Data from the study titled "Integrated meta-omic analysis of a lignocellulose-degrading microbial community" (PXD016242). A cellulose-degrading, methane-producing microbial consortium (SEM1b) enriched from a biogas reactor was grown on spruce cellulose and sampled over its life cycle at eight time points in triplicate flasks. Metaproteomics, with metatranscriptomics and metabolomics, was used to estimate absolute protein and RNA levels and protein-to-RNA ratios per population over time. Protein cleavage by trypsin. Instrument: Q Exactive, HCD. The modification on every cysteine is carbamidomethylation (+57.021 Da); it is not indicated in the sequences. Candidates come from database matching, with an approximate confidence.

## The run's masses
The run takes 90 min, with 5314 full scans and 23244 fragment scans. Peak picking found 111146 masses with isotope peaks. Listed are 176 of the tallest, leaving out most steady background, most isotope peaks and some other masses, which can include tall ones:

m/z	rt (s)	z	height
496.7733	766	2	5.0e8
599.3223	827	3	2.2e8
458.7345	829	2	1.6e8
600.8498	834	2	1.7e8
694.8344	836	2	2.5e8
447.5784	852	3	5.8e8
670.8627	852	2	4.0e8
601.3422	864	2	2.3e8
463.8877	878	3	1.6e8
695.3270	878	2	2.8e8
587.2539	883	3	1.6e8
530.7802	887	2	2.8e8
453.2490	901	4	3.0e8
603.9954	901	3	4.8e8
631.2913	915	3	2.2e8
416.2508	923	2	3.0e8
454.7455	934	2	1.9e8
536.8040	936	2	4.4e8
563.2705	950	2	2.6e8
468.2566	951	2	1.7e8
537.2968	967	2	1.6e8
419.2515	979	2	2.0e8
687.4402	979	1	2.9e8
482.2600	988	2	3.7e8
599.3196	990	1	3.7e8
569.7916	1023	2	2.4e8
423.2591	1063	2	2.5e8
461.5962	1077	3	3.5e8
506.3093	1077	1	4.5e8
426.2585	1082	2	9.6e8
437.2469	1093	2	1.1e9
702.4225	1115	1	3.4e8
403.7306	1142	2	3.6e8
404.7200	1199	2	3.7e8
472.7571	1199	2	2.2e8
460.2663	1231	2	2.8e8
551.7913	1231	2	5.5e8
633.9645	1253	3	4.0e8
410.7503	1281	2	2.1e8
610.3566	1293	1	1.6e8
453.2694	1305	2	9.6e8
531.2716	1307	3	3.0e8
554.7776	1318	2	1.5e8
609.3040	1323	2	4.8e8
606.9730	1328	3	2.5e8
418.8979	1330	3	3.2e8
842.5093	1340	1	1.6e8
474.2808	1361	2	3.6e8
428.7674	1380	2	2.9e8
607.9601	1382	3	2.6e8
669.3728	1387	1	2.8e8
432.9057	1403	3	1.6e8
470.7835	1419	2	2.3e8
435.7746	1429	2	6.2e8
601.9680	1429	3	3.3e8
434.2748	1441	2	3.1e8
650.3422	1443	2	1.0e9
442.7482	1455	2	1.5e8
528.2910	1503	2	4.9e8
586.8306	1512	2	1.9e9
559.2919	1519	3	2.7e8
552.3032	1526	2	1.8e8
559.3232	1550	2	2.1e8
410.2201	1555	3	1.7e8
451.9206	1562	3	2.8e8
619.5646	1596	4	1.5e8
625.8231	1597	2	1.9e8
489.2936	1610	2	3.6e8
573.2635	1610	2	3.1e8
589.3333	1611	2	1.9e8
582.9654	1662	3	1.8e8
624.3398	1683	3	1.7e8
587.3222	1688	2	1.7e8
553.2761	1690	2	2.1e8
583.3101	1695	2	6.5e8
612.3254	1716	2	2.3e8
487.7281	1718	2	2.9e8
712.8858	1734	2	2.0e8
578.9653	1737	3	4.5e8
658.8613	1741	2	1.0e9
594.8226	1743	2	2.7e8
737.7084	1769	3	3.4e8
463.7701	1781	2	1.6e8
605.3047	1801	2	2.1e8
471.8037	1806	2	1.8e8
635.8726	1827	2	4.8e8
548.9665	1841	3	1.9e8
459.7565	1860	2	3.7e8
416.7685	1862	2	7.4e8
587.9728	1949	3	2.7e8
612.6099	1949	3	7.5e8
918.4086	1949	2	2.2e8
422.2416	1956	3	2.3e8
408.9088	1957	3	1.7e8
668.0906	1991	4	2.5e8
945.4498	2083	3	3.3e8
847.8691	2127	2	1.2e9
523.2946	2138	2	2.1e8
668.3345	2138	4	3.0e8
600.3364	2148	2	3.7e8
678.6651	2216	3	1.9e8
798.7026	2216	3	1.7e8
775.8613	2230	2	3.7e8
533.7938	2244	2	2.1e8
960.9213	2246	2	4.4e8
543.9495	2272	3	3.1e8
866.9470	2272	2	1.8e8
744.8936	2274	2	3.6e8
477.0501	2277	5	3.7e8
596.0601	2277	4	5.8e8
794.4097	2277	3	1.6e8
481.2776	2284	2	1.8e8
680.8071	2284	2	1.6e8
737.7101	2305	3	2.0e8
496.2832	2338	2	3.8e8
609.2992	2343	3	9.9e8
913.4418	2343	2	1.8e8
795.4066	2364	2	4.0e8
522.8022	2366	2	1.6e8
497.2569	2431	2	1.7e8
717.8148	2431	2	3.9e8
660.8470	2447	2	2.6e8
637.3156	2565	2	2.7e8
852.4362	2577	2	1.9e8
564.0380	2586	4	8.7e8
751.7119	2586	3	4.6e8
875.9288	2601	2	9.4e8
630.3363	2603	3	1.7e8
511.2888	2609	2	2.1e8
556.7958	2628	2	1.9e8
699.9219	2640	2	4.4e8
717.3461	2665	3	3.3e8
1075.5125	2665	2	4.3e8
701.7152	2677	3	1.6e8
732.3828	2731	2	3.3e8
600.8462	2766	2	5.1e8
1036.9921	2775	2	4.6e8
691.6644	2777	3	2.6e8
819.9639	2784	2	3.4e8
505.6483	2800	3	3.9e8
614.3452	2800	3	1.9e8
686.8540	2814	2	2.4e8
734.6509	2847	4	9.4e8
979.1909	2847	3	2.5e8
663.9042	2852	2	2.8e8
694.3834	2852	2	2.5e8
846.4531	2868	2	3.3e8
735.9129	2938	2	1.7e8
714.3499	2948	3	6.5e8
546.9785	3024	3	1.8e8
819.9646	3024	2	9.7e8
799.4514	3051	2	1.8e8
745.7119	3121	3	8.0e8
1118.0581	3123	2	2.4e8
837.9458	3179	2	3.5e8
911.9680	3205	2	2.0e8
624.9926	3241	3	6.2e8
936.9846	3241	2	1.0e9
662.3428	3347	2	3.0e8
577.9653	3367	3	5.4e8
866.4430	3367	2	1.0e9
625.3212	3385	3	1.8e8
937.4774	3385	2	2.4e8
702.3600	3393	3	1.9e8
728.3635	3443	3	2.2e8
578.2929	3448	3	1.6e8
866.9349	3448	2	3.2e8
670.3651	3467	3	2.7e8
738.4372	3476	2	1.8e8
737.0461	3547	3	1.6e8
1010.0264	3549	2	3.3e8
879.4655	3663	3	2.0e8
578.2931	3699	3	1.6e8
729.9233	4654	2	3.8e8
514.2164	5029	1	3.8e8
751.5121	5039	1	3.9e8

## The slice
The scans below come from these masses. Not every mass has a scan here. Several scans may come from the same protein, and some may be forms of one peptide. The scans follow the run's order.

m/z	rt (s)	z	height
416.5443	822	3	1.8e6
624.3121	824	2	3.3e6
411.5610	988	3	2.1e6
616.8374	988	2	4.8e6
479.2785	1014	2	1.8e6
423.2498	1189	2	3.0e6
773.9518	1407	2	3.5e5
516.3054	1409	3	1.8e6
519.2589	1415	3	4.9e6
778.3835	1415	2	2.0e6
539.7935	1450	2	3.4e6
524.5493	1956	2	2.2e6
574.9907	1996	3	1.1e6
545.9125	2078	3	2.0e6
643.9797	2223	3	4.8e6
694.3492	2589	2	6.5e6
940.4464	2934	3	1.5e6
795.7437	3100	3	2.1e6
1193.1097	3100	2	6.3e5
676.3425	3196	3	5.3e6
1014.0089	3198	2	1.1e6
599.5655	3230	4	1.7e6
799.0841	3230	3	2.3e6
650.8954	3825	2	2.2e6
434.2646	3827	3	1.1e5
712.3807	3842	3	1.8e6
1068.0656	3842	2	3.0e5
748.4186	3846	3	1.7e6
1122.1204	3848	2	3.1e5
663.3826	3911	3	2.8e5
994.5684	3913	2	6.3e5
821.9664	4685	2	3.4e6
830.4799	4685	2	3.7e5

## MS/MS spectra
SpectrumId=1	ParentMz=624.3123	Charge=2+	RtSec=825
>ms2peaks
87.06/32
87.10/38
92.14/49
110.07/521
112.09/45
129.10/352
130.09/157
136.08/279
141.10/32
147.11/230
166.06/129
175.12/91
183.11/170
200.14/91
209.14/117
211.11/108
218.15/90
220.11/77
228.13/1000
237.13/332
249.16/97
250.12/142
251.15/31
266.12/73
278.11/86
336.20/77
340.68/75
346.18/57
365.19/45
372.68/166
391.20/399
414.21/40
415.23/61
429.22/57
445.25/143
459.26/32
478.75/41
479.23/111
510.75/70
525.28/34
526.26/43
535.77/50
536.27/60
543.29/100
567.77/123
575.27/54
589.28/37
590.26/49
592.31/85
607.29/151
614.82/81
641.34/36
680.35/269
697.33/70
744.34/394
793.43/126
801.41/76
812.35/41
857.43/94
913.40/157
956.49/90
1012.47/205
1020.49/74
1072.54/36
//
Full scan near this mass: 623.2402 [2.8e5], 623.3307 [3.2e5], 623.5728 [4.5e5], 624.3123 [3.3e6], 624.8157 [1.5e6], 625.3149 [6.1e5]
Peptide candidates: {"INYIHQNM(ox)AK": "very high, 99%"}
Protein: Trk system potassium uptake protein TrkA (Cthe_3183, A3DK99, Acetivibrio thermocellus)
Peaks accounted for:
imm. N: 87.06
imm. H: 110.07
y1-18: 129.10
y1-17: 130.09
imm. Y: 136.08
y1: 147.11
a2: 200.14
b2-17: 211.11
y2: 218.15
b2: 228.13
int. NY-28: 250.12
int. IH: 251.15
int. HQ: 266.12
int. NY: 278.11
y6-64(2+): 340.68
y3: 365.19
y6(2+): 372.68
b3: 391.20
int. YIH: 414.21
y4-64: 415.23
y7(2+): 429.22
y8-64(2+): 478.75
y4: 479.23
y8(2+): 510.75
y9-64(2+): 535.77
y9-64(2+) M+1: 536.27
y5-64: 543.29
y9(2+): 567.77
y5-17: 590.26
p-64(2+): 592.31
y5: 607.29
b5: 641.34
y6-64: 680.35
y6: 744.34
y7-64: 793.43
y7: 857.43
y8-64: 956.49
b8-18: 1012.47
y8: 1020.49
Further peaks fit a co-eluting peptide: VHVTDYSNASR (2+), giving y1 175.12, b2 237.13, b3 336.20, y6 697.33, y7 812.35, y8 913.40

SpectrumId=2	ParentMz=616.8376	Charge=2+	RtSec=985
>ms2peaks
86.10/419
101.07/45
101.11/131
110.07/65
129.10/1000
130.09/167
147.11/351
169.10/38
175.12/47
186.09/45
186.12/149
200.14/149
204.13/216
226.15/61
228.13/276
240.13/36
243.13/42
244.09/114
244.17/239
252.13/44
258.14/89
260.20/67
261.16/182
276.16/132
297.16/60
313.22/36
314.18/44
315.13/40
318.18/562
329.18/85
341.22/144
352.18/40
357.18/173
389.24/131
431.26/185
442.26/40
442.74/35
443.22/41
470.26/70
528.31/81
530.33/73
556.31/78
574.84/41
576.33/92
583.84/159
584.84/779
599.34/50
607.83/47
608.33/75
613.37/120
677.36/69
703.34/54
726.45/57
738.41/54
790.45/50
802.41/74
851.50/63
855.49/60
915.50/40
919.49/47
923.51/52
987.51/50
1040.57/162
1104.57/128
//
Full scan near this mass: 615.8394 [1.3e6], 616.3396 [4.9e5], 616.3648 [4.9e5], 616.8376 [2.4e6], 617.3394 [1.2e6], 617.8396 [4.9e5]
Peptide candidates: {"KGQEIM(ox)VIGGGK": "very high, 99%"}
Protein: Trk system potassium uptake protein TrkA (Cthe_3183, A3DK99, Acetivibrio thermocellus)
Peaks accounted for:
imm. L/I: 86.10
imm. Q: 101.07
a1: 101.11
y1-18: 129.10
y1-17: 130.09
y1: 147.11
b2-17: 169.10
b2: 186.12
y2: 204.13
int. IGG: 228.13
y3: 261.16
b3-17: 297.16
b3: 314.18
int. GQE: 315.13
y4: 318.18
b6(2+): 352.18
y5: 431.26
b4: 443.22
a5: 528.31
y6: 530.33
b5: 556.31
p-64(2+): 584.84
p-18(2+): 607.83
p-17(2+): 608.33
y7-64: 613.37
y7: 677.36
b6: 703.34
y8-64: 726.45
b7-64: 738.41
y8: 790.45
b7: 802.41
b8-64: 851.50
y9-64: 855.49
b8: 915.50
y9: 919.49
y11-64: 1040.57
y11: 1104.57

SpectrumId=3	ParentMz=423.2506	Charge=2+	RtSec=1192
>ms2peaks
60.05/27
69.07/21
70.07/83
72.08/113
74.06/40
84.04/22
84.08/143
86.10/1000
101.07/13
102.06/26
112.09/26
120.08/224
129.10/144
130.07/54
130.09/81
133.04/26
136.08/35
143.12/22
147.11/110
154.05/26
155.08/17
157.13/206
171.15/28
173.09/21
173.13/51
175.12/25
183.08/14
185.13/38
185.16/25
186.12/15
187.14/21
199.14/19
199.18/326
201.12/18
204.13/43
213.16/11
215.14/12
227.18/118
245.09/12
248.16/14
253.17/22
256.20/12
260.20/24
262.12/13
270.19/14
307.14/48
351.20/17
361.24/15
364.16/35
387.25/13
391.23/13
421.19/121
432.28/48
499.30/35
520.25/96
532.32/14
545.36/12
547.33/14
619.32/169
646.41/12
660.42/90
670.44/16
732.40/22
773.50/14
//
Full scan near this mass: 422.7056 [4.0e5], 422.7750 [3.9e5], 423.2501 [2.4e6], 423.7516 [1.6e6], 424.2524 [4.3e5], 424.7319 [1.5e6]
Peptide candidates: {"IIVVGCGK": "very high, 99%"}
Protein: Trk system potassium uptake protein TrkA (Cthe_3183, A3DK99, Acetivibrio thermocellus)
Peaks accounted for:
imm. V: 72.08
imm. K-17: 84.08
imm. L/I: 86.10
y1-18: 129.10
y1-17: 130.09
imm. C(cam): 133.04
y1: 147.11
int. VV-28: 171.15
int. IV-28: 185.16
y2-18: 186.12
int. VV: 199.14
a2: 199.18
y2: 204.13
int. IV: 213.16
b2: 227.18
y3: 364.16
y4: 421.19
y5: 520.25
y6: 619.32
y7: 732.40

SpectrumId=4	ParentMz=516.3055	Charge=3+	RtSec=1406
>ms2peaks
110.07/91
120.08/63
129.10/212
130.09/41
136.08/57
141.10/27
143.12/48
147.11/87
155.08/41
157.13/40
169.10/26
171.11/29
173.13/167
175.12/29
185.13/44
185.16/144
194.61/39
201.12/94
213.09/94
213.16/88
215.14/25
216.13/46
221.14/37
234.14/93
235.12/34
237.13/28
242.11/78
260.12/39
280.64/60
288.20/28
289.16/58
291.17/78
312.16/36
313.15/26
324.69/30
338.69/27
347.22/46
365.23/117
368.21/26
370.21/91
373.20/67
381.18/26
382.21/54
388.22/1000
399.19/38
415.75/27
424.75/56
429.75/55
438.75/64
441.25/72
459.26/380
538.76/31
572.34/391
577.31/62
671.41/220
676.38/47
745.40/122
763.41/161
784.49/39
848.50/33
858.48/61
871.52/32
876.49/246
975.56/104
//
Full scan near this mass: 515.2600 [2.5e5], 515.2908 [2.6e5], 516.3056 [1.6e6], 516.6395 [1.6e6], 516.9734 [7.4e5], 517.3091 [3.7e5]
Peptide candidates: {"KVHPDVSLVIAPGSK": "very high, 99%"}
Protein: Aconitate hydratase (Cthe_3158, A3DK74, Acetivibrio thermocellus)
Peaks accounted for:
imm. H: 110.07
y1-18: 129.10
y1-17: 130.09
int. AP-28: 141.10
y1: 147.11
int. PG: 155.08
int. IA-28: 157.13
int. AP: 169.10
int. SL-28: 173.13
int. IA: 185.13
int. LV-28: 185.16
y4(2+): 194.61
int. SL: 201.12
int. PD: 213.09
int. LV: 213.16
y2-18: 216.13
y2: 234.14
int. HP: 235.12
int. VH: 237.13
int. PGS: 242.11
b5-17(2+): 280.64
b5(2+): 289.16
y3: 291.17
int. PDV: 312.16
int. APGS: 313.15
b6(2+): 338.69
b3-18: 347.22
b3: 365.23
y4-18: 370.21
b7-18(2+): 373.20
b7(2+): 382.21
y4: 388.22
int. PDVS: 399.19
b8-18(2+): 429.75
b8(2+): 438.75
y5-18: 441.25
y5: 459.26
y6: 572.34
b5: 577.31
y7: 671.41
b6: 676.38
b7-18: 745.40
b7: 763.41
y8: 784.49
a8: 848.50
b8-18: 858.48
y9: 871.52
b8: 876.49
b9: 975.56

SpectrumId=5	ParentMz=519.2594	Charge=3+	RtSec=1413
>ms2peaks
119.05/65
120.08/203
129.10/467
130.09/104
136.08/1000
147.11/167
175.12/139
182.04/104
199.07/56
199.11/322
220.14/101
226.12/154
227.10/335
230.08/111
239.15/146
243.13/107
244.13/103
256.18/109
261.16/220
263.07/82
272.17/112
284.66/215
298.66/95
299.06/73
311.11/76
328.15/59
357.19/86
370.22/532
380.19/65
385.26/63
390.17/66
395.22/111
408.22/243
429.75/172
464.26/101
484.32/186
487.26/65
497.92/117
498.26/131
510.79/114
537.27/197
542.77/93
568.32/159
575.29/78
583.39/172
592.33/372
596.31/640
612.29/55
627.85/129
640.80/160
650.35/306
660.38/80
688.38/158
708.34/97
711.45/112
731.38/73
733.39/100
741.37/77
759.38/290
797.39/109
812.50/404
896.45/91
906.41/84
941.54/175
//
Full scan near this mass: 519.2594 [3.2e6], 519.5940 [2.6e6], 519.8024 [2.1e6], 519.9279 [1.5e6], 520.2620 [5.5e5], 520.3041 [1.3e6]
Peptide candidates: {"VRNPEYM(ox)LEFNK": "very high, 99%"}
Protein: Trk system potassium uptake protein TrkA (Cthe_3183, A3DK99, Acetivibrio thermocellus)
Peaks accounted for:
b2-17(2+): 120.08
y1-18: 129.10
y1-17: 130.09
imm. Y: 136.08
y1: 147.11
int. PE-28: 199.11
int. PE: 227.10
b2-17: 239.15
int. LE: 243.13
y2-17: 244.13
b2: 256.18
y2: 261.16
b5(2+): 298.66
int. YM(ox): 311.11
b3: 370.22
b6(2+): 380.19
int. M(ox)LE: 390.17
y3: 408.22
p-64(3+): 497.92
p-64(3+) M+1: 498.26
y4: 537.27
a5: 568.32
b5: 596.31
y5: 650.35
a6: 731.38
y6-64: 733.39
b6-18: 741.37
b6: 759.38
y6: 797.39
y7-64: 896.45
b7: 906.41

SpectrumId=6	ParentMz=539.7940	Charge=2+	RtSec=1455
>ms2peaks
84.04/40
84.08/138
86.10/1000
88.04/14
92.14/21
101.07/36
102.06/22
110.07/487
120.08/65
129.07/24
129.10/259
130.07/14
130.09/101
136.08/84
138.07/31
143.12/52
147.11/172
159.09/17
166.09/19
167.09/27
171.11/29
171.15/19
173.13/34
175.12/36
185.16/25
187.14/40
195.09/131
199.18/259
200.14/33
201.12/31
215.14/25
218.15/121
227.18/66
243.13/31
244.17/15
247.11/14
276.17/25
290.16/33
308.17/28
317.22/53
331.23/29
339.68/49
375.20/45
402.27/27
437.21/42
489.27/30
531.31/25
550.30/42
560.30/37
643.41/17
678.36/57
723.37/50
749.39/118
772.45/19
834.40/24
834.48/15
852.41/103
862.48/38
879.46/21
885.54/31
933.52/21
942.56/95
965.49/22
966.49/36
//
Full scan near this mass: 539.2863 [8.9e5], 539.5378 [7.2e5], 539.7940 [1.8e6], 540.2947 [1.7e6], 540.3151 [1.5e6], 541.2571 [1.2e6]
Peptide candidates: {"IIEYAGDGIK": "very high, 99%"}
Protein: Aconitate hydratase (Cthe_3158, A3DK74, Acetivibrio thermocellus)
Peaks accounted for:
imm. E-18: 84.04
imm. K-17: 84.08
imm. L/I: 86.10
imm. D: 88.04
int. AG-28: 101.07
imm. E: 102.06
int. AG: 129.07
y1-18: 129.10
y1-17: 130.09
imm. Y: 136.08
int. GI-28: 143.12
y1: 147.11
int. GI: 171.11
a2: 199.18
int. IE-28: 215.14
b2: 227.18
int. IE: 243.13
y3: 317.22
y5: 489.27
y6: 560.30
y7: 723.37
y8-18: 834.40
y8: 852.41
y9: 965.49
Further peaks fit a co-eluting peptide: HGLELQALAK (2+), giving b2 195.09, y2 218.15, b3 308.17, y3 331.23, y4 402.27, b4 437.21, b5 550.30, y6 643.41, b6 678.36, b7 749.39, y7 772.45, b8 862.48, y8 885.54, b9 933.52, y9 942.56

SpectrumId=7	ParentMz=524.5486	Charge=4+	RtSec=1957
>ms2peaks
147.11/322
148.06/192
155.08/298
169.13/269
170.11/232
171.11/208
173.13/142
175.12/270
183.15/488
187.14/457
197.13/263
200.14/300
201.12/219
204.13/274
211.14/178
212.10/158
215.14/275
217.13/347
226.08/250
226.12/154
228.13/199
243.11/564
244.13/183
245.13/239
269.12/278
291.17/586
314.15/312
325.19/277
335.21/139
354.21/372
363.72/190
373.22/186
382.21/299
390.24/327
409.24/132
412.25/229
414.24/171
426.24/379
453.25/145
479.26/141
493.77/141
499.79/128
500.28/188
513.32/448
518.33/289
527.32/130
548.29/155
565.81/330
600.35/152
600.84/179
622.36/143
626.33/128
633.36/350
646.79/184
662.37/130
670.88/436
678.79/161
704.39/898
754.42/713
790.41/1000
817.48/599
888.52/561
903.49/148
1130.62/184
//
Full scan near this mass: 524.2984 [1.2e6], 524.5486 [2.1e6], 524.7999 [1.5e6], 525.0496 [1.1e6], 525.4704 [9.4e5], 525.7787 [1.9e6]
Peptide candidates: {"GPNIKPFPINQALADKVSGK with an M+1 precursor": "very high, 99%"}
Protein: Aconitate hydratase (Cthe_3158, A3DK74, Acetivibrio thermocellus)
Peaks accounted for:
y1: 147.11
b2: 155.08
int. PI-28: 183.15
int. NI-28: 200.14
y2: 204.13
int. PI: 211.14
int. PN: 212.10
int. PF-28: 217.13
int. NI: 228.13
int. NQ: 243.11
int. DK: 244.13
int. PF: 245.13
b3: 269.12
y3: 291.17
int. NQA: 314.15
int. PNI: 325.19
a4: 354.21
int. KPF: 373.22
b4: 382.21
y4: 390.24
y8(2+): 409.24
int. ADKV: 414.24
b8(2+): 426.24
int. PINQ: 453.25
y10-18(2+): 499.79
y10-17(2+): 500.28
y5: 518.33
y11(2+): 565.81
y12(2+): 622.36
y6: 633.36
y13-17(2+): 662.37
y13(2+): 670.88
y7: 704.39
b7: 754.42
y8: 817.48
y9: 888.52
y11: 1130.62

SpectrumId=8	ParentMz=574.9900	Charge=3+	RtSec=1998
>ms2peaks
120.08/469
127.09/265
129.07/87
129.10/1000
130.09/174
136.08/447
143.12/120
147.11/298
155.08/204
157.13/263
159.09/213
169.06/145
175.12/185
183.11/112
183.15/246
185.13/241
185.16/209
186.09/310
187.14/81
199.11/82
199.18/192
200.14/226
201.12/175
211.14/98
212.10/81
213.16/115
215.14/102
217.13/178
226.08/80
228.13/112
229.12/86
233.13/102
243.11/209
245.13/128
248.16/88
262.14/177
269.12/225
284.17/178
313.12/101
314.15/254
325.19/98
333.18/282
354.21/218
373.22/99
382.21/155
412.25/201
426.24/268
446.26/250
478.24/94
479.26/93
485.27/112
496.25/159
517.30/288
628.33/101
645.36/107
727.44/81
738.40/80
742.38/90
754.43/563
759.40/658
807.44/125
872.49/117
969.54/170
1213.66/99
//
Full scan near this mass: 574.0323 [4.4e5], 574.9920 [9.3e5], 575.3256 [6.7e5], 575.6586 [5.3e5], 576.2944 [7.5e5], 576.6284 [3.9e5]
Peptide candidates: {"GPNIKPFPINQALADK": "very high, 99%"}
Protein: Aconitate hydratase (Cthe_3158, A3DK74, Acetivibrio thermocellus)
Peaks accounted for:
imm. F: 120.08
a2: 127.09
y1-18: 129.10
y1-17: 130.09
y1: 147.11
b2: 155.08
int. AL-28: 157.13
int. PI-28: 183.15
int. AL: 185.13
int. NI-28: 200.14
int. PI: 211.14
int. PN: 212.10
int. PF-28: 217.13
int. NI: 228.13
int. NQ: 243.11
int. PF: 245.13
y2: 262.14
b3: 269.12
int. NQA: 314.15
int. PNI: 325.19
y3: 333.18
a4: 354.21
int. KPF: 373.22
b4: 382.21
b8(2+): 426.24
y4: 446.26
y9(2+): 485.27
y5: 517.30
y6-17: 628.33
y6: 645.36
y7-17: 742.38
b7: 754.43
y7: 759.40
y8: 872.49
y9: 969.54
y11: 1213.66

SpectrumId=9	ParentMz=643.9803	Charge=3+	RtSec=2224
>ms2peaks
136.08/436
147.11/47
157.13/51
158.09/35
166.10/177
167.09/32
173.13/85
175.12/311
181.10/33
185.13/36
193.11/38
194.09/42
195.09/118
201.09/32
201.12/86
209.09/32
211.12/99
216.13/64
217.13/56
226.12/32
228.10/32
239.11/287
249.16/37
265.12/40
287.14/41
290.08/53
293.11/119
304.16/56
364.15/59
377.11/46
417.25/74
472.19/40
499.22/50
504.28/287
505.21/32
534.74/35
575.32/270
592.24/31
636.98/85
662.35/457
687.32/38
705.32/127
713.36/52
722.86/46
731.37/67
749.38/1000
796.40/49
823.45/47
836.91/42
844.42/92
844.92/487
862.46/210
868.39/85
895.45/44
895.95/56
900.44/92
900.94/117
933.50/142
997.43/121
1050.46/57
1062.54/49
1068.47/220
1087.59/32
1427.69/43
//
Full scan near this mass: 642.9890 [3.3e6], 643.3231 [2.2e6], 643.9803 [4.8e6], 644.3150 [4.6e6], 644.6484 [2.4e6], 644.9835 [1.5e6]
Peptide candidates: {"SKCESLYEALSSASLER": "very high, 99%"}
Protein: Trk system potassium uptake protein TrkA (Cthe_3183, A3DK99, Acetivibrio thermocellus)
Peaks accounted for:
imm. Y: 136.08
int. AL-28: 157.13
y1-17: 158.09
int. SL-28: 173.13
y1: 175.12
int. AL: 185.13
int. EA: 201.09
int. SL: 201.12
b2: 216.13
int. YE-28: 265.12
y2-17: 287.14
int. CE: 290.08
int. YE: 293.11
y2: 304.16
int. YEA: 364.15
int. CES: 377.11
y3: 417.25
b8(2+): 499.22
y4: 504.28
b4: 505.21
b9(2+): 534.74
y5: 575.32
b5: 592.24
y6: 662.35
b6-18: 687.32
b6: 705.32
y7-18: 731.37
y7: 749.38
y8: 862.46
b7: 868.39
y9: 933.50
b8: 997.43
b9-18: 1050.46
y10: 1062.54
b9: 1068.47

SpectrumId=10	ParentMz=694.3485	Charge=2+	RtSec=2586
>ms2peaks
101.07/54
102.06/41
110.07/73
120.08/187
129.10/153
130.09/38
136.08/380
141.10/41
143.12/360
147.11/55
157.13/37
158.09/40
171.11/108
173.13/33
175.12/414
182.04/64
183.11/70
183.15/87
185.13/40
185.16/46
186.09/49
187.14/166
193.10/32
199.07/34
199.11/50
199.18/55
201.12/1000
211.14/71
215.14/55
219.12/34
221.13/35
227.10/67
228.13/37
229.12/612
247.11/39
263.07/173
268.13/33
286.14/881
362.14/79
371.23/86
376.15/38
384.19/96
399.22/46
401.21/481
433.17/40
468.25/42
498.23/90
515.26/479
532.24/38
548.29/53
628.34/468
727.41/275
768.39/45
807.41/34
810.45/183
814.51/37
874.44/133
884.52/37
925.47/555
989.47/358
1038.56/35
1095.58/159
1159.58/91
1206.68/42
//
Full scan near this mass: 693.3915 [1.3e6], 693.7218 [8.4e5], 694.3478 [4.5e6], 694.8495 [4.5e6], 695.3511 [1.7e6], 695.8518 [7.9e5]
Peptide candidates: {"DLGIDM(ox)VINPER": "very high, 99%"}
Protein: Trk system potassium uptake protein TrkA (Cthe_3183, A3DK99, Acetivibrio thermocellus)
Peaks accounted for:
imm. E: 102.06
int. LG-28: 143.12
y1-17: 158.09
int. LG: 171.11
y1: 175.12
int. PE-28: 199.11
a2: 201.12
int. M(ox)V-28: 219.12
int. PE: 227.10
int. IN: 228.13
b2: 229.12
int. M(ox)V: 247.11
int. DM(ox): 263.07
b3-18: 268.13
b3: 286.14
int. DM(ox)V: 362.14
a4: 371.23
int. IDM(ox): 376.15
y3-17: 384.19
b4: 399.22
y3: 401.21
int. GIDM(ox): 433.17
y4-17: 498.23
y4: 515.26
y5: 628.34
y6: 727.41
y7-64: 810.45
y7: 874.44
y8-64: 925.47
y8: 989.47
y9-64: 1038.56
y10-64: 1095.58
y10: 1159.58

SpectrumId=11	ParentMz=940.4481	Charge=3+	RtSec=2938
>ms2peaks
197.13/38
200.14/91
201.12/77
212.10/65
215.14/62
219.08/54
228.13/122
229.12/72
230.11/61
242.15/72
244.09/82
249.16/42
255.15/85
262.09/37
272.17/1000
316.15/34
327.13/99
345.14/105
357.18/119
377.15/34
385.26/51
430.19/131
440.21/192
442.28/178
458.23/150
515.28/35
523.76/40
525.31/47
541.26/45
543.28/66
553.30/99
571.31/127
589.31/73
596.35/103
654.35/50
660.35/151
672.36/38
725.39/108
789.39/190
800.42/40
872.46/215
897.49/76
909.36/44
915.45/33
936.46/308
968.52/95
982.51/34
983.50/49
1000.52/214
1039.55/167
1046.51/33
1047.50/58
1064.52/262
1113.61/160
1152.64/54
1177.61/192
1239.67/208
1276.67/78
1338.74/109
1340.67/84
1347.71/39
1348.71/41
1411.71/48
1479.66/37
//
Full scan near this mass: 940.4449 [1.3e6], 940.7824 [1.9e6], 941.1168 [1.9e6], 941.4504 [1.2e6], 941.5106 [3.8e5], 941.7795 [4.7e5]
Peptide candidates: {"IDQTLTQDSTGTM(ox)AYLQFEAM(ox)GIPR": "very high, 99%"}
Protein: Aconitate hydratase (Cthe_3158, A3DK74, Acetivibrio thermocellus)
Peaks accounted for:
int. TL-18: 197.13
a2: 201.12
int. QT-18: 212.10
int. TL: 215.14
int. M(ox)A: 219.08
b2: 229.12
int. QT: 230.11
int. LQ: 242.15
int. DQ: 244.09
y2-17: 255.15
y2: 272.17
int. DQT-18: 327.13
int. DQT: 345.14
b3: 357.18
int. GTM(ox)A: 377.15
y3: 385.26
b4-18: 440.21
y4: 442.28
b4: 458.23
y9-18(2+): 523.76
y5-64: 525.31
b5-18: 553.30
b5: 571.31
y5: 589.31
y6-64: 596.35
b6-18: 654.35
y6: 660.35
b6: 672.36
y7: 789.39
b7: 800.42
y8-64: 872.46
b8: 915.45
y8: 936.46
y9-64: 1000.52
y9-18: 1046.51
y9-17: 1047.50
y9: 1064.52
y10-64: 1113.61
y10: 1177.61
y11-64: 1276.67
y11: 1340.67
y12-64: 1347.71
y12-64 M+1: 1348.71
y12: 1411.71
b14: 1479.66

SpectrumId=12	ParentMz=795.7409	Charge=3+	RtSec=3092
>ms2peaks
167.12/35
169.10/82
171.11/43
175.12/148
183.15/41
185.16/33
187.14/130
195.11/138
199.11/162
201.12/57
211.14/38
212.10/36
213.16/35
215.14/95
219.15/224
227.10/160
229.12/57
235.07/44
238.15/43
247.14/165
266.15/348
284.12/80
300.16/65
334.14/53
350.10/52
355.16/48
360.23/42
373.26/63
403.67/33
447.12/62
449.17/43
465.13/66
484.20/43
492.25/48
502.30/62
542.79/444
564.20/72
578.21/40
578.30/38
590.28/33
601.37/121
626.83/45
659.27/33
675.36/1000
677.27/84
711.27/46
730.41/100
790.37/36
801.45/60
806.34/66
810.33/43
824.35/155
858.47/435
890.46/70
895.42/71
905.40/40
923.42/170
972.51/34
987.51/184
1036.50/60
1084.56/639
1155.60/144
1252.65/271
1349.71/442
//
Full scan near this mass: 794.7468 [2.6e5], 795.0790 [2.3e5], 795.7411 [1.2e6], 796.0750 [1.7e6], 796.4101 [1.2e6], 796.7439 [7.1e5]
Peptide candidates: {"FVIDDSM(ox)VLPPAPEGAEVEVVR": "very high, 99%"}
Protein: Aconitate hydratase (Cthe_3158, A3DK74, Acetivibrio thermocellus)
Peaks accounted for:
int. PP-28: 167.12
int. PA: 169.10
y1: 175.12
int. LP-28: 183.15
int. VI-28: 185.16
int. PP: 195.11
int. PE-28: 199.11
int. ID-28: 201.12
int. LP: 211.14
int. VI: 213.16
a2: 219.15
int. PE: 227.10
int. ID: 229.12
int. SM(ox): 235.07
b2: 247.14
int. PPA: 266.15
int. PEG: 284.12
int. AEV: 300.16
int. SM(ox)V: 334.14
int. DSM(ox): 350.10
int. APEG: 355.16
b3: 360.23
y3: 373.26
int. DSM(ox)V: 449.17
int. DDSM(ox): 465.13
int. PEGAE: 484.20
int. PPAPE: 492.25
y4: 502.30
y10(2+): 542.79
y11(2+): 578.30
b5: 590.28
y5: 601.37
y12(2+): 626.83
y13(2+): 675.36
y6: 730.41
y7: 801.45
b7-18: 806.34
b7: 824.35
y8: 858.47
a8: 895.42
b8-18: 905.40
b8: 923.42
b9-64: 972.51
y9: 987.51
b9: 1036.50
y10: 1084.56
y11: 1155.60
y12: 1252.65
y13: 1349.71

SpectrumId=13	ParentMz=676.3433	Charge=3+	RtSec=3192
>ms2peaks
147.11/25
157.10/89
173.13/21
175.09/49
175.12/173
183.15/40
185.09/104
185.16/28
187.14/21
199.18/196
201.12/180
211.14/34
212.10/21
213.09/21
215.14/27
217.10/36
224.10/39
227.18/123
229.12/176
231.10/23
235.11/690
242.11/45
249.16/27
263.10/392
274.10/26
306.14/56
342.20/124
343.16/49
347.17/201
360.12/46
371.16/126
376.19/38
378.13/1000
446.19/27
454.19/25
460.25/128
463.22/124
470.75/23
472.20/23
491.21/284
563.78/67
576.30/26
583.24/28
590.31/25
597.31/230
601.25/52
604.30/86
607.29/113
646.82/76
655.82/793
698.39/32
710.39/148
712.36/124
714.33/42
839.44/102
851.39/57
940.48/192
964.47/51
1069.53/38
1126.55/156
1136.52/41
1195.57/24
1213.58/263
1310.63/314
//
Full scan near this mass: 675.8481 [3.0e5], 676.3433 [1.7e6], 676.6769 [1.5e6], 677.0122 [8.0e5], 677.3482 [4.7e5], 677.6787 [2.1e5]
Peptide candidates: {"DFDIIIPSGETEIHIGDR": "very high, 99%"}
Protein: Trk system potassium uptake protein TrkA (Cthe_3183, A3DK99, Acetivibrio thermocellus)
Peaks accounted for:
int. PS-28: 157.10
y1: 175.12
int. IP-28: 183.15
int. PS: 185.09
int. II-28: 199.18
int. DI-28: 201.12
int. IP: 211.14
int. ET-18: 213.09
int. PSG-18: 224.10
int. II: 227.18
int. DI: 229.12
int. ET: 231.10
a2: 235.11
int. PSG: 242.11
b2: 263.10
int. SGE: 274.10
int. DII: 342.20
y3: 347.17
b3-18: 360.12
int. PSGE: 371.16
int. FDI: 376.19
b3: 378.13
y4: 460.25
a4: 463.22
y8(2+): 470.75
int. PSGET: 472.20
b4: 491.21
y10(2+): 563.78
a5: 576.30
y5: 597.31
int. PSGETE: 601.25
b5: 604.30
y11(2+): 607.29
y12-18(2+): 646.82
y12(2+): 655.82
y6: 710.39
y13(2+): 712.36
y7: 839.44
y8: 940.48
y9: 1069.53
y10: 1126.55
y11-18: 1195.57
y11: 1213.58
y12: 1310.63

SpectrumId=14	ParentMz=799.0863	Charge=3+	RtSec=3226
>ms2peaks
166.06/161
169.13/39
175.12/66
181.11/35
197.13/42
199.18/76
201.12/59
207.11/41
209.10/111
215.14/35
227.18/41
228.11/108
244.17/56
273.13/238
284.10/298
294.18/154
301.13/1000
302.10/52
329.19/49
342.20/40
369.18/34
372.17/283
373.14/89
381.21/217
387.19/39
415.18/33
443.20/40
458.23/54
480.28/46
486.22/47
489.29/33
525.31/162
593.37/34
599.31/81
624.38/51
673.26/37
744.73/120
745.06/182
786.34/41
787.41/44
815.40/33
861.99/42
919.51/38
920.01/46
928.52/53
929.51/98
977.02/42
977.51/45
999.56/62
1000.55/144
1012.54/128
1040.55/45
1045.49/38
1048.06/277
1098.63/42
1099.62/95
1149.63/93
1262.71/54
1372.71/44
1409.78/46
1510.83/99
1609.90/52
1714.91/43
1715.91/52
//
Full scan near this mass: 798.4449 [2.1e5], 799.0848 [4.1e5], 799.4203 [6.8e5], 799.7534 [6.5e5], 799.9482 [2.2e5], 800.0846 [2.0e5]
Peptide candidates: {"YHAADDIVTFIGDRVELVSFK": "very high, 99%"}
Protein: Trk system potassium uptake protein TrkA (Cthe_3183, A3DK99, Acetivibrio thermocellus)
Peaks accounted for:
int. HA-28: 181.11
int. VT: 201.12
int. HA: 209.10
a2: 273.13
y2: 294.18
b2: 301.13
int. ADD: 302.10
int. VEL: 342.20
b3: 372.17
int. AADD: 373.14
y3: 381.21
int. ADDI: 415.18
b4: 443.20
y4: 480.28
y8(2+): 489.29
y5: 593.37
b6: 673.26
y20(3+): 744.73
y20(3+) M+1: 745.06
b7: 786.34
y15(2+): 861.99
y16(2+): 919.51
y16(2+) M+1: 920.01
y17(2+): 977.02
y18(2+): 1012.54
y19(2+): 1048.06
y10: 1149.63
y11: 1262.71
y12: 1409.78
y13: 1510.83
y14: 1609.90

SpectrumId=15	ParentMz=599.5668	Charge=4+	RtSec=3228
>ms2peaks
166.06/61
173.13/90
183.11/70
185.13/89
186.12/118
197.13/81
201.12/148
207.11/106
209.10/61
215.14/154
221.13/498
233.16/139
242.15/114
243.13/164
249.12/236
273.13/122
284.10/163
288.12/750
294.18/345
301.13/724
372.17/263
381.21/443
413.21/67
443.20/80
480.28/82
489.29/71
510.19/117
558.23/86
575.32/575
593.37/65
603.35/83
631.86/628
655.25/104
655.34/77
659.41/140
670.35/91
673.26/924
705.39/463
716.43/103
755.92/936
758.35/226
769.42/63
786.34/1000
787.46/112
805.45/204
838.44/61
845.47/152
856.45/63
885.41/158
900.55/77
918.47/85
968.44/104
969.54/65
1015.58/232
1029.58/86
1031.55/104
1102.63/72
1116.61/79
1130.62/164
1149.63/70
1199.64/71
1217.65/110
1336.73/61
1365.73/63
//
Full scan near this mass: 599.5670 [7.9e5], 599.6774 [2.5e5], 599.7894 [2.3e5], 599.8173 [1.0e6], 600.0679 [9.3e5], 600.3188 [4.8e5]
Same neutral mass as scan 14, in a different charge state and at about the same time. Recurring here: that scan's b6, b7, y2, y3, y4, y5, y8(2+) and y10.
Peptide candidates: {"YHAADDIVTFIGDRVELVSFK": "very high, 99%"}
Protein: Trk system potassium uptake protein TrkA (Cthe_3183, A3DK99, Acetivibrio thermocellus)
Peaks accounted for:
int. VT-28: 173.13
int. VT-18: 183.11
int. VT: 201.12
int. HA: 209.10
int. EL-28: 215.14
int. TF-28: 221.13
int. EL: 243.13
int. TF: 249.12
a2: 273.13
y2: 294.18
b2: 301.13
b3: 372.17
y3: 381.21
b4: 443.20
y4: 480.28
y8(2+): 489.29
b5: 558.23
y10(2+): 575.32
y5: 593.37
y11(2+): 631.86
b6-18: 655.25
b6: 673.26
y12(2+): 705.39
y13(2+): 755.92
a7: 758.35
b7: 786.34
y14(2+): 805.45
b8: 885.41
b9-18: 968.44
y10: 1149.63

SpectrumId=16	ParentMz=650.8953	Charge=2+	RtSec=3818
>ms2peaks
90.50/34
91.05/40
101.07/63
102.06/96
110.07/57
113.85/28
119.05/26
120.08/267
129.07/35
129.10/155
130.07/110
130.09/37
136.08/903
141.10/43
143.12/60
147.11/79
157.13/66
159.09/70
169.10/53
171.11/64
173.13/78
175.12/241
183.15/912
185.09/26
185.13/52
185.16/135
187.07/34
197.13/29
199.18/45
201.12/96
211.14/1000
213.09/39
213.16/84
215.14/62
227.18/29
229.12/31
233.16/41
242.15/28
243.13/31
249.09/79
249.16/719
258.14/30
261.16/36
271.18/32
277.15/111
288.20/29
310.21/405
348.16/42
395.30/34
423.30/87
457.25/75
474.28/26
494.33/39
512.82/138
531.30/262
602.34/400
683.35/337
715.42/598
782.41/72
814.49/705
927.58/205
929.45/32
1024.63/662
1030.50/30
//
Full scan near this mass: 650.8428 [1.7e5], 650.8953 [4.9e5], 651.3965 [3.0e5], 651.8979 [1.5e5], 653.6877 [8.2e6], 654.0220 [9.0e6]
Peptide candidates: {"YIPLVLAGWLR": "very high, 99%"}
Protein: Oxidoreductase (Cst_c00190, L7VK05, Thermoclostridium stercorarium)
Peaks accounted for:
int. AG-28: 101.07
int. AG: 129.07
imm. Y: 136.08
int. LA-28: 157.13
imm. W: 159.09
y1: 175.12
int. IP-28: 183.15
int. LA: 185.13
int. LV-28: 185.16
int. IP: 211.14
int. LV: 213.16
int. LAG: 242.15
a2: 249.16
y2-17: 271.18
b2: 277.15
y2: 288.20
int. PLV: 310.21
int. IPLV: 423.30
y3-17: 457.25
y3: 474.28
int. PLVLA: 494.33
y9(2+): 512.82
y4: 531.30
y5: 602.34
y6: 715.42
y7: 814.49
y8: 927.58
y9: 1024.63
Further peaks fit a co-eluting peptide: IGVTM(ox)VPEGPAGR (2+), giving b2 171.11, y7 683.35, y8 782.41, y9 929.45, y10 1030.50

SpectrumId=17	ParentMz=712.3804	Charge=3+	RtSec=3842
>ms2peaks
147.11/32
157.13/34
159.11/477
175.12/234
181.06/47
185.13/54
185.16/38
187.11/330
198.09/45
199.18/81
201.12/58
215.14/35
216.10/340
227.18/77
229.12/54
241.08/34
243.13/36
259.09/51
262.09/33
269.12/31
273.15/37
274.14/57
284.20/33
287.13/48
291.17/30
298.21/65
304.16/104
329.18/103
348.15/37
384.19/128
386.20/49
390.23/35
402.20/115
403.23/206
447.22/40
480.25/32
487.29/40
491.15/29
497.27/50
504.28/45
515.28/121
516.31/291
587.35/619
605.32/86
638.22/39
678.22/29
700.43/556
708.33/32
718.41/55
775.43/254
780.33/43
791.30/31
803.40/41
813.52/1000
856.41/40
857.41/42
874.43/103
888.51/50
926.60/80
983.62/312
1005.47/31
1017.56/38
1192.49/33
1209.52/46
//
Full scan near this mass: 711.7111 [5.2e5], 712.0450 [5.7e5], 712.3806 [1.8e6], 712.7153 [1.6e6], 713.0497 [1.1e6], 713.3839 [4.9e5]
Peptide candidates: {"SVSQIFDNNM(ox)GILLAIVER": "very high, 99%"}
Protein: Trk system potassium uptake protein TrkA (Cthe_3183, A3DK99, Acetivibrio thermocellus)
Peaks accounted for:
int. LA-28: 157.13
a2: 159.11
y1: 175.12
int. LA: 185.13
b2: 187.11
int. SQ-18: 198.09
int. IL-28: 199.18
int. VE-28: 201.12
int. SQ: 216.10
int. IL: 227.18
int. VE: 229.12
int. NM(ox): 262.09
b3: 274.14
int. GIL: 284.20
y2-17: 287.13
int. LLA: 298.21
y2: 304.16
int. SQI: 329.18
b4-18: 384.19
y3-17: 386.20
b4: 402.20
y3: 403.23
a5: 487.29
int. DNNM(ox): 491.15
b5-18: 497.27
b5: 515.28
y4: 516.31
y5: 587.35
y6: 700.43
y7: 813.52
y8: 926.60
y9: 983.62
b9: 1005.47
b11-17: 1192.49
b11: 1209.52

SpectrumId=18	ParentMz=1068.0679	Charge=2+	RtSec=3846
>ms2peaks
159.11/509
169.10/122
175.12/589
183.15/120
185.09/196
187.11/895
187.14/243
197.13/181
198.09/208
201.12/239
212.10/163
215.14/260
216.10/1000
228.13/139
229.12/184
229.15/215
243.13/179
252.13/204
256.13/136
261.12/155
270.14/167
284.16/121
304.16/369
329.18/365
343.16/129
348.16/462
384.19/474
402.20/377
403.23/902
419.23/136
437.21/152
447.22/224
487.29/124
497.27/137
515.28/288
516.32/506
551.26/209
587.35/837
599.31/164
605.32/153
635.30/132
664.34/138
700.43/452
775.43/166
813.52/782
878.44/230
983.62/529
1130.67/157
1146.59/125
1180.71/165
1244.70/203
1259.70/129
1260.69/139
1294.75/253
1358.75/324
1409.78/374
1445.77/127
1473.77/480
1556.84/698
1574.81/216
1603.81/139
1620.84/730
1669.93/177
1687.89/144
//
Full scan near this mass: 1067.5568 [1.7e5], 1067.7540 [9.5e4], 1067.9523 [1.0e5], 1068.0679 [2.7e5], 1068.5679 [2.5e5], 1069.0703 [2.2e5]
Same neutral mass as scan 17, in a different charge state and at about the same time. Recurring here: scan 17's y1, y2, y3, y4, y5, y6, y7 and y9.
Peptide candidates: {"SVSQIFDNNM(ox)GILLAIVER": "very high, 99%"}
Protein: Trk system potassium uptake protein TrkA (Cthe_3183, A3DK99, Acetivibrio thermocellus)
Peaks accounted for:
a2: 159.11
b2-18: 169.10
y1: 175.12
b2: 187.11
int. SQ-18: 198.09
int. VE-28: 201.12
int. SQ: 216.10
int. VE: 229.12
b3-18: 256.13
y2: 304.16
int. SQI: 329.18
b4-18: 384.19
b4: 402.20
y3: 403.23
a5: 487.29
b5-18: 497.27
b5: 515.28
y4: 516.32
y5: 587.35
y6: 700.43
y7: 813.52
y9: 983.62
y10: 1130.67
y11-64: 1180.71
y11: 1244.70
y12-64: 1294.75
y12: 1358.75
y13-64: 1409.78
y13: 1473.77
y14-64: 1556.84
y14-17: 1603.81
y14: 1620.84
y15-64: 1669.93

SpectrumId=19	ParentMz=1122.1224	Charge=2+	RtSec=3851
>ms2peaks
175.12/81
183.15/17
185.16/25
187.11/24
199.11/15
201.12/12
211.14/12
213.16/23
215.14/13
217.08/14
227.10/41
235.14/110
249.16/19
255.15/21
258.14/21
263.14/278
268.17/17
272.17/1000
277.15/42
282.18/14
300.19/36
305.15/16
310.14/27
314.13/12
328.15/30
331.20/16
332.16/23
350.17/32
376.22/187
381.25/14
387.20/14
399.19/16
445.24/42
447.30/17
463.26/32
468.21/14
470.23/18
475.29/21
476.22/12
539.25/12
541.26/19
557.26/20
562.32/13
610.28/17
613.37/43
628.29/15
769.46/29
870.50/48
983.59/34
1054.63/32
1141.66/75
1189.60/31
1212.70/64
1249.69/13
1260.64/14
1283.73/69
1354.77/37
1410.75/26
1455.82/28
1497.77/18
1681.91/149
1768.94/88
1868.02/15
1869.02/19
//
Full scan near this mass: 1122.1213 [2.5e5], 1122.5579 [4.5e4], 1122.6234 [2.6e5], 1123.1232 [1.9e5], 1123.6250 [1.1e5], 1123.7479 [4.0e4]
Peptide candidates: {"VYLVSPETAAASAITGVLIDPR": "very high, 99%"}
Protein: Aconitate hydratase (Cthe_3158, A3DK74, Acetivibrio thermocellus)
Peaks accounted for:
y1: 175.12
int. LV-28: 185.16
int. VS: 187.11
int. PE-28: 199.11
int. LV: 213.16
int. IT: 215.14
int. PE: 227.10
a2: 235.14
int. YL-28: 249.16
y2-17: 255.15
int. TGV: 258.14
b2: 263.14
y2: 272.17
int. YL: 277.15
int. LVS-18: 282.18
int. LVS: 300.19
int. PET-18: 310.14
int. SPE: 314.13
int. PET: 328.15
b3: 376.22
y3: 387.20
int. PETA: 399.19
a4: 447.30
int. YLVS: 463.26
int. PETAA: 470.23
b4: 475.29
int. PETAAA: 541.26
b5: 562.32
y5: 613.37
y7: 769.46
y8: 870.50
y9: 983.59
y10: 1054.63
y11: 1141.66
y12: 1212.70
b13: 1260.64
y13: 1283.73
y14: 1354.77
y15: 1455.82
y17: 1681.91
y18: 1768.94
y19: 1868.02
y19 M+1: 1869.02

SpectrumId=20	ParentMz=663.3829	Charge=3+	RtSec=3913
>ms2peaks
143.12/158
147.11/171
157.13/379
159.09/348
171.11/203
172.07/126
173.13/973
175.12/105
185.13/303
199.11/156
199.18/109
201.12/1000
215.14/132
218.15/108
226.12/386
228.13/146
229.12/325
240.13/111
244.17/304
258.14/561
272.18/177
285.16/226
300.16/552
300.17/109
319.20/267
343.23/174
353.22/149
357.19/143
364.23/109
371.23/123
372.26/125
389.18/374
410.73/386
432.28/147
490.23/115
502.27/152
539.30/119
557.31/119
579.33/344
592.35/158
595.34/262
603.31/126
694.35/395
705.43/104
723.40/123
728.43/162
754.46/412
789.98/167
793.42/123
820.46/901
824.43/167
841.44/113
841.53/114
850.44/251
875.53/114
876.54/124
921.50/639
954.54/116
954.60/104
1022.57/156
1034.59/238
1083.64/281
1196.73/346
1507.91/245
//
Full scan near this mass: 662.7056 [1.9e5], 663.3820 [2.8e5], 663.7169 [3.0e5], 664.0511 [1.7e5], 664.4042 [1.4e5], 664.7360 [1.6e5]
Peptide candidates: {"SLGLWLGNIITPQYITAK": "very high, 99%"}
Protein: Trk system potassium uptake protein TrkA (Cthe_3183, A3DK99, Acetivibrio thermocellus)
Peaks accounted for:
int. LG-28: 143.12
y1: 147.11
imm. W: 159.09
int. LG: 171.11
int. GN: 172.07
a2: 173.13
int. TP: 199.11
b2: 201.12
int. IT: 215.14
y2: 218.15
int. PQ: 226.12
int. NI: 228.13
b3-18: 240.13
b3: 258.14
int. LW-28: 272.18
int. LGN: 285.16
int. LW: 300.17
y3: 319.20
a4: 343.23
b4-18: 353.22
int. GLW: 357.19
b4: 371.23
int. PQY: 389.18
y7(2+): 410.73
y4: 432.28
int. TPQY: 490.23
int. PQYI: 502.27
b5-18: 539.30
b5: 557.31
y5: 595.34
int. PQYIT: 603.31
y6: 723.40
y7: 820.46
b8-17: 824.43
y8: 921.50
b9: 954.54
y9: 1034.59
Further peaks fit a co-eluting peptide: DIILHIIGM(ox)IGVDGALYR (3+), giving y1 175.12, b2 229.12, y5 579.33, b5 592.35, y6 694.35, b6 705.43, y7 793.42, y8 850.44, b8 875.53, b9 1022.57

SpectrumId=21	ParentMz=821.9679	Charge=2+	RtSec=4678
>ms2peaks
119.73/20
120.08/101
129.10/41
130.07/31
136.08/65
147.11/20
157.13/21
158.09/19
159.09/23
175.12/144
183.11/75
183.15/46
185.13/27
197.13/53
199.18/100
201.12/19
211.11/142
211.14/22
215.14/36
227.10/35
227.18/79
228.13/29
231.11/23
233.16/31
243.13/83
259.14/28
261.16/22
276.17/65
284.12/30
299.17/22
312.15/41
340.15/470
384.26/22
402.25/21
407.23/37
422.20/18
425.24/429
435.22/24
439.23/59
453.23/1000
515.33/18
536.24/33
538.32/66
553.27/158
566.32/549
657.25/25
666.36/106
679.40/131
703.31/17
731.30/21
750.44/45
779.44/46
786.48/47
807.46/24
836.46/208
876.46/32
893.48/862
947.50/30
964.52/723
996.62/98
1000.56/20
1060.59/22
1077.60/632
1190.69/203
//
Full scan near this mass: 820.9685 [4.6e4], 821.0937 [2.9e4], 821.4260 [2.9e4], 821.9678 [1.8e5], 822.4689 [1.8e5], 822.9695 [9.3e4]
Peptide candidates: {"(pyro)-QVEIILAGGLLNYTR": "very high, 99%"}
Protein: Aconitate hydratase (Cthe_3158, A3DK74, Acetivibrio thermocellus)
Peaks accounted for:
imm. Y: 136.08
int. LA-28: 157.13
y1-17: 158.09
y1: 175.12
a2: 183.11
int. LA: 185.13
int. II-28: 199.18
b2: 211.11
int. EI-28: 215.14
int. II: 227.18
int. LN: 228.13
int. EI: 243.13
y2-17: 259.14
y2: 276.17
int. LAGG: 299.17
a3: 312.15
b3: 340.15
y3-17: 422.20
a4: 425.24
b4-18: 435.22
y3: 439.23
b4: 453.23
y4-17: 536.24
a5: 538.32
y4: 553.27
b5: 566.32
y5: 666.36
b6: 679.40
b7: 750.44
y6: 779.44
b8: 807.46
y7: 836.46
y8-17: 876.46
y8: 893.48
y9-17: 947.50
y9: 964.52
y10-17: 1060.59
y10: 1077.60
y11: 1190.69

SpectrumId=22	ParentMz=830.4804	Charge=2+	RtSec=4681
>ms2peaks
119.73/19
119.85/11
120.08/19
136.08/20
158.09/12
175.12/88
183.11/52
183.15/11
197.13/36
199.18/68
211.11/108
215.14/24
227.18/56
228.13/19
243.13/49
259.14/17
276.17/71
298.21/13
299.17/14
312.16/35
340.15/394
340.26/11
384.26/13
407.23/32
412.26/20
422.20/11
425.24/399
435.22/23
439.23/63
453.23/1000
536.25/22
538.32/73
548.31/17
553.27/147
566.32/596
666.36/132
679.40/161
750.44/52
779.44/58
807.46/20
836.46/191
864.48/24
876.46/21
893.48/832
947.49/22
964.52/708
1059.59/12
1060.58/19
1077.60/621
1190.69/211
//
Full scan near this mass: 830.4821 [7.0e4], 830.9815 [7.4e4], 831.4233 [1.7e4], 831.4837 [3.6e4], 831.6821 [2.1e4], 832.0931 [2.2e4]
Against scan 21, this peptide measures about 17.03 Da heavier. Recurring here: that scan's y4, y5, y6, y7, y8, y9, y10 and y11. Shifted by that mass: scan 21's b2 to 228.13.
Peptide candidates: {"QVEIILAGGLLNYTR": "very high, 99%"}
Protein: Aconitate hydratase (Cthe_3158, A3DK74, Acetivibrio thermocellus)
Peaks accounted for:
imm. Y: 136.08
y1-17: 158.09
y1: 175.12
int. II-28: 199.18
b2-17: 211.11
int. EI-28: 215.14
int. II: 227.18
b2: 228.13
int. EI: 243.13
y2-17: 259.14
y2: 276.17
int. ILA: 298.21
int. LAGG: 299.17
b3-17: 340.15
int. IIL: 340.26
y3-17: 422.20
y3: 439.23
b4-17: 453.23
y4-17: 536.25
y4: 553.27
b5-17: 566.32
y5: 666.36
b6-17: 679.40
b7-17: 750.44
y6: 779.44
b8-17: 807.46
y7: 836.46
b9-17: 864.48
y8-17: 876.46
y8: 893.48
y9-17: 947.49
y9: 964.52
y10-18: 1059.59
y10-17: 1060.58
y10: 1077.60
y11: 1190.69

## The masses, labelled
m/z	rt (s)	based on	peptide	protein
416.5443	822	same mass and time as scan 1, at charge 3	INYIHQNM(ox)AK	Trk system potassium uptake protein TrkA (A3DK99)
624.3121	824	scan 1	INYIHQNM(ox)AK	Trk system potassium uptake protein TrkA (A3DK99)
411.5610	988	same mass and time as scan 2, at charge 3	KGQEIM(ox)VIGGGK	Trk system potassium uptake protein TrkA (A3DK99)
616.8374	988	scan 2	KGQEIM(ox)VIGGGK	Trk system potassium uptake protein TrkA (A3DK99)
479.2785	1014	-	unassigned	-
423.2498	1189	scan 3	IIVVGCGK	Trk system potassium uptake protein TrkA (A3DK99)
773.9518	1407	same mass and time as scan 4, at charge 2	KVHPDVSLVIAPGSK	Aconitate hydratase (A3DK74)
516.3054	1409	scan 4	KVHPDVSLVIAPGSK	Aconitate hydratase (A3DK74)
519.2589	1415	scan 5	VRNPEYM(ox)LEFNK	Trk system potassium uptake protein TrkA (A3DK99)
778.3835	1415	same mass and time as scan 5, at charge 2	VRNPEYM(ox)LEFNK	Trk system potassium uptake protein TrkA (A3DK99)
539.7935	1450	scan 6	IIEYAGDGIK	Aconitate hydratase (A3DK74)
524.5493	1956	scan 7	GPNIKPFPINQALADKVSGK with an M+1 precursor	Aconitate hydratase (A3DK74)
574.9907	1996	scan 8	GPNIKPFPINQALADK	Aconitate hydratase (A3DK74)
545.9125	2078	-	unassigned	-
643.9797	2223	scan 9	SKCESLYEALSSASLER	Trk system potassium uptake protein TrkA (A3DK99)
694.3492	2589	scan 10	DLGIDM(ox)VINPER	Trk system potassium uptake protein TrkA (A3DK99)
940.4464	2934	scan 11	IDQTLTQDSTGTM(ox)AYLQFEAM(ox)GIPR	Aconitate hydratase (A3DK74)
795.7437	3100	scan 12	FVIDDSM(ox)VLPPAPEGAEVEVVR	Aconitate hydratase (A3DK74)
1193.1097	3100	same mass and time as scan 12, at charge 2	FVIDDSM(ox)VLPPAPEGAEVEVVR	Aconitate hydratase (A3DK74)
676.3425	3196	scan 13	DFDIIIPSGETEIHIGDR	Trk system potassium uptake protein TrkA (A3DK99)
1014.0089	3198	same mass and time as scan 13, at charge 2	DFDIIIPSGETEIHIGDR	Trk system potassium uptake protein TrkA (A3DK99)
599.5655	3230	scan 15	YHAADDIVTFIGDRVELVSFK	Trk system potassium uptake protein TrkA (A3DK99)
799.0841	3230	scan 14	YHAADDIVTFIGDRVELVSFK	Trk system potassium uptake protein TrkA (A3DK99)
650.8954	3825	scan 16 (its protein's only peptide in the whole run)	YIPLVLAGWLR	Oxidoreductase (L7VK05) (rests on one peptide)
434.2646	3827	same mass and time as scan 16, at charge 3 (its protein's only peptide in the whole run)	YIPLVLAGWLR	Oxidoreductase (L7VK05) (rests on one peptide)
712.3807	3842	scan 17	SVSQIFDNNM(ox)GILLAIVER	Trk system potassium uptake protein TrkA (A3DK99)
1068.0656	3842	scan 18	SVSQIFDNNM(ox)GILLAIVER	Trk system potassium uptake protein TrkA (A3DK99)
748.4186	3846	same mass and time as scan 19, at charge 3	VYLVSPETAAASAITGVLIDPR	Aconitate hydratase (A3DK74)
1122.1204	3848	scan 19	VYLVSPETAAASAITGVLIDPR	Aconitate hydratase (A3DK74)
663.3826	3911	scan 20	SLGLWLGNIITPQYITAK	Trk system potassium uptake protein TrkA (A3DK99)
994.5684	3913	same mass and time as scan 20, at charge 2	SLGLWLGNIITPQYITAK	Trk system potassium uptake protein TrkA (A3DK99)
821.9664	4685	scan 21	(pyro)-QVEIILAGGLLNYTR	Aconitate hydratase (A3DK74)
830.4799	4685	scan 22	QVEIILAGGLLNYTR	Aconitate hydratase (A3DK74)

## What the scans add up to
- Scans 1, 2, 3, 5, 9, 10, 13, 14, 15, 17, 18 and 20: 10 peptides of Trk system potassium uptake protein TrkA (Cthe_3183, A3DK99, Acetivibrio thermocellus). These scans cover residues 3-10, 99-110, 114-125, 137-157, 169-187, 228-239, 265-281, 336-363 and 429-446 of its 465 residues.
- Scans 4, 6, 7, 8, 11, 12, 19, 21 and 22: 8 peptides of Aconitate hydratase (Cthe_3158, A3DK74, Acetivibrio thermocellus). These scans cover residues 29-53, 191-200, 316-330, 392-413, 427-468 and 624-638 of its 642 residues.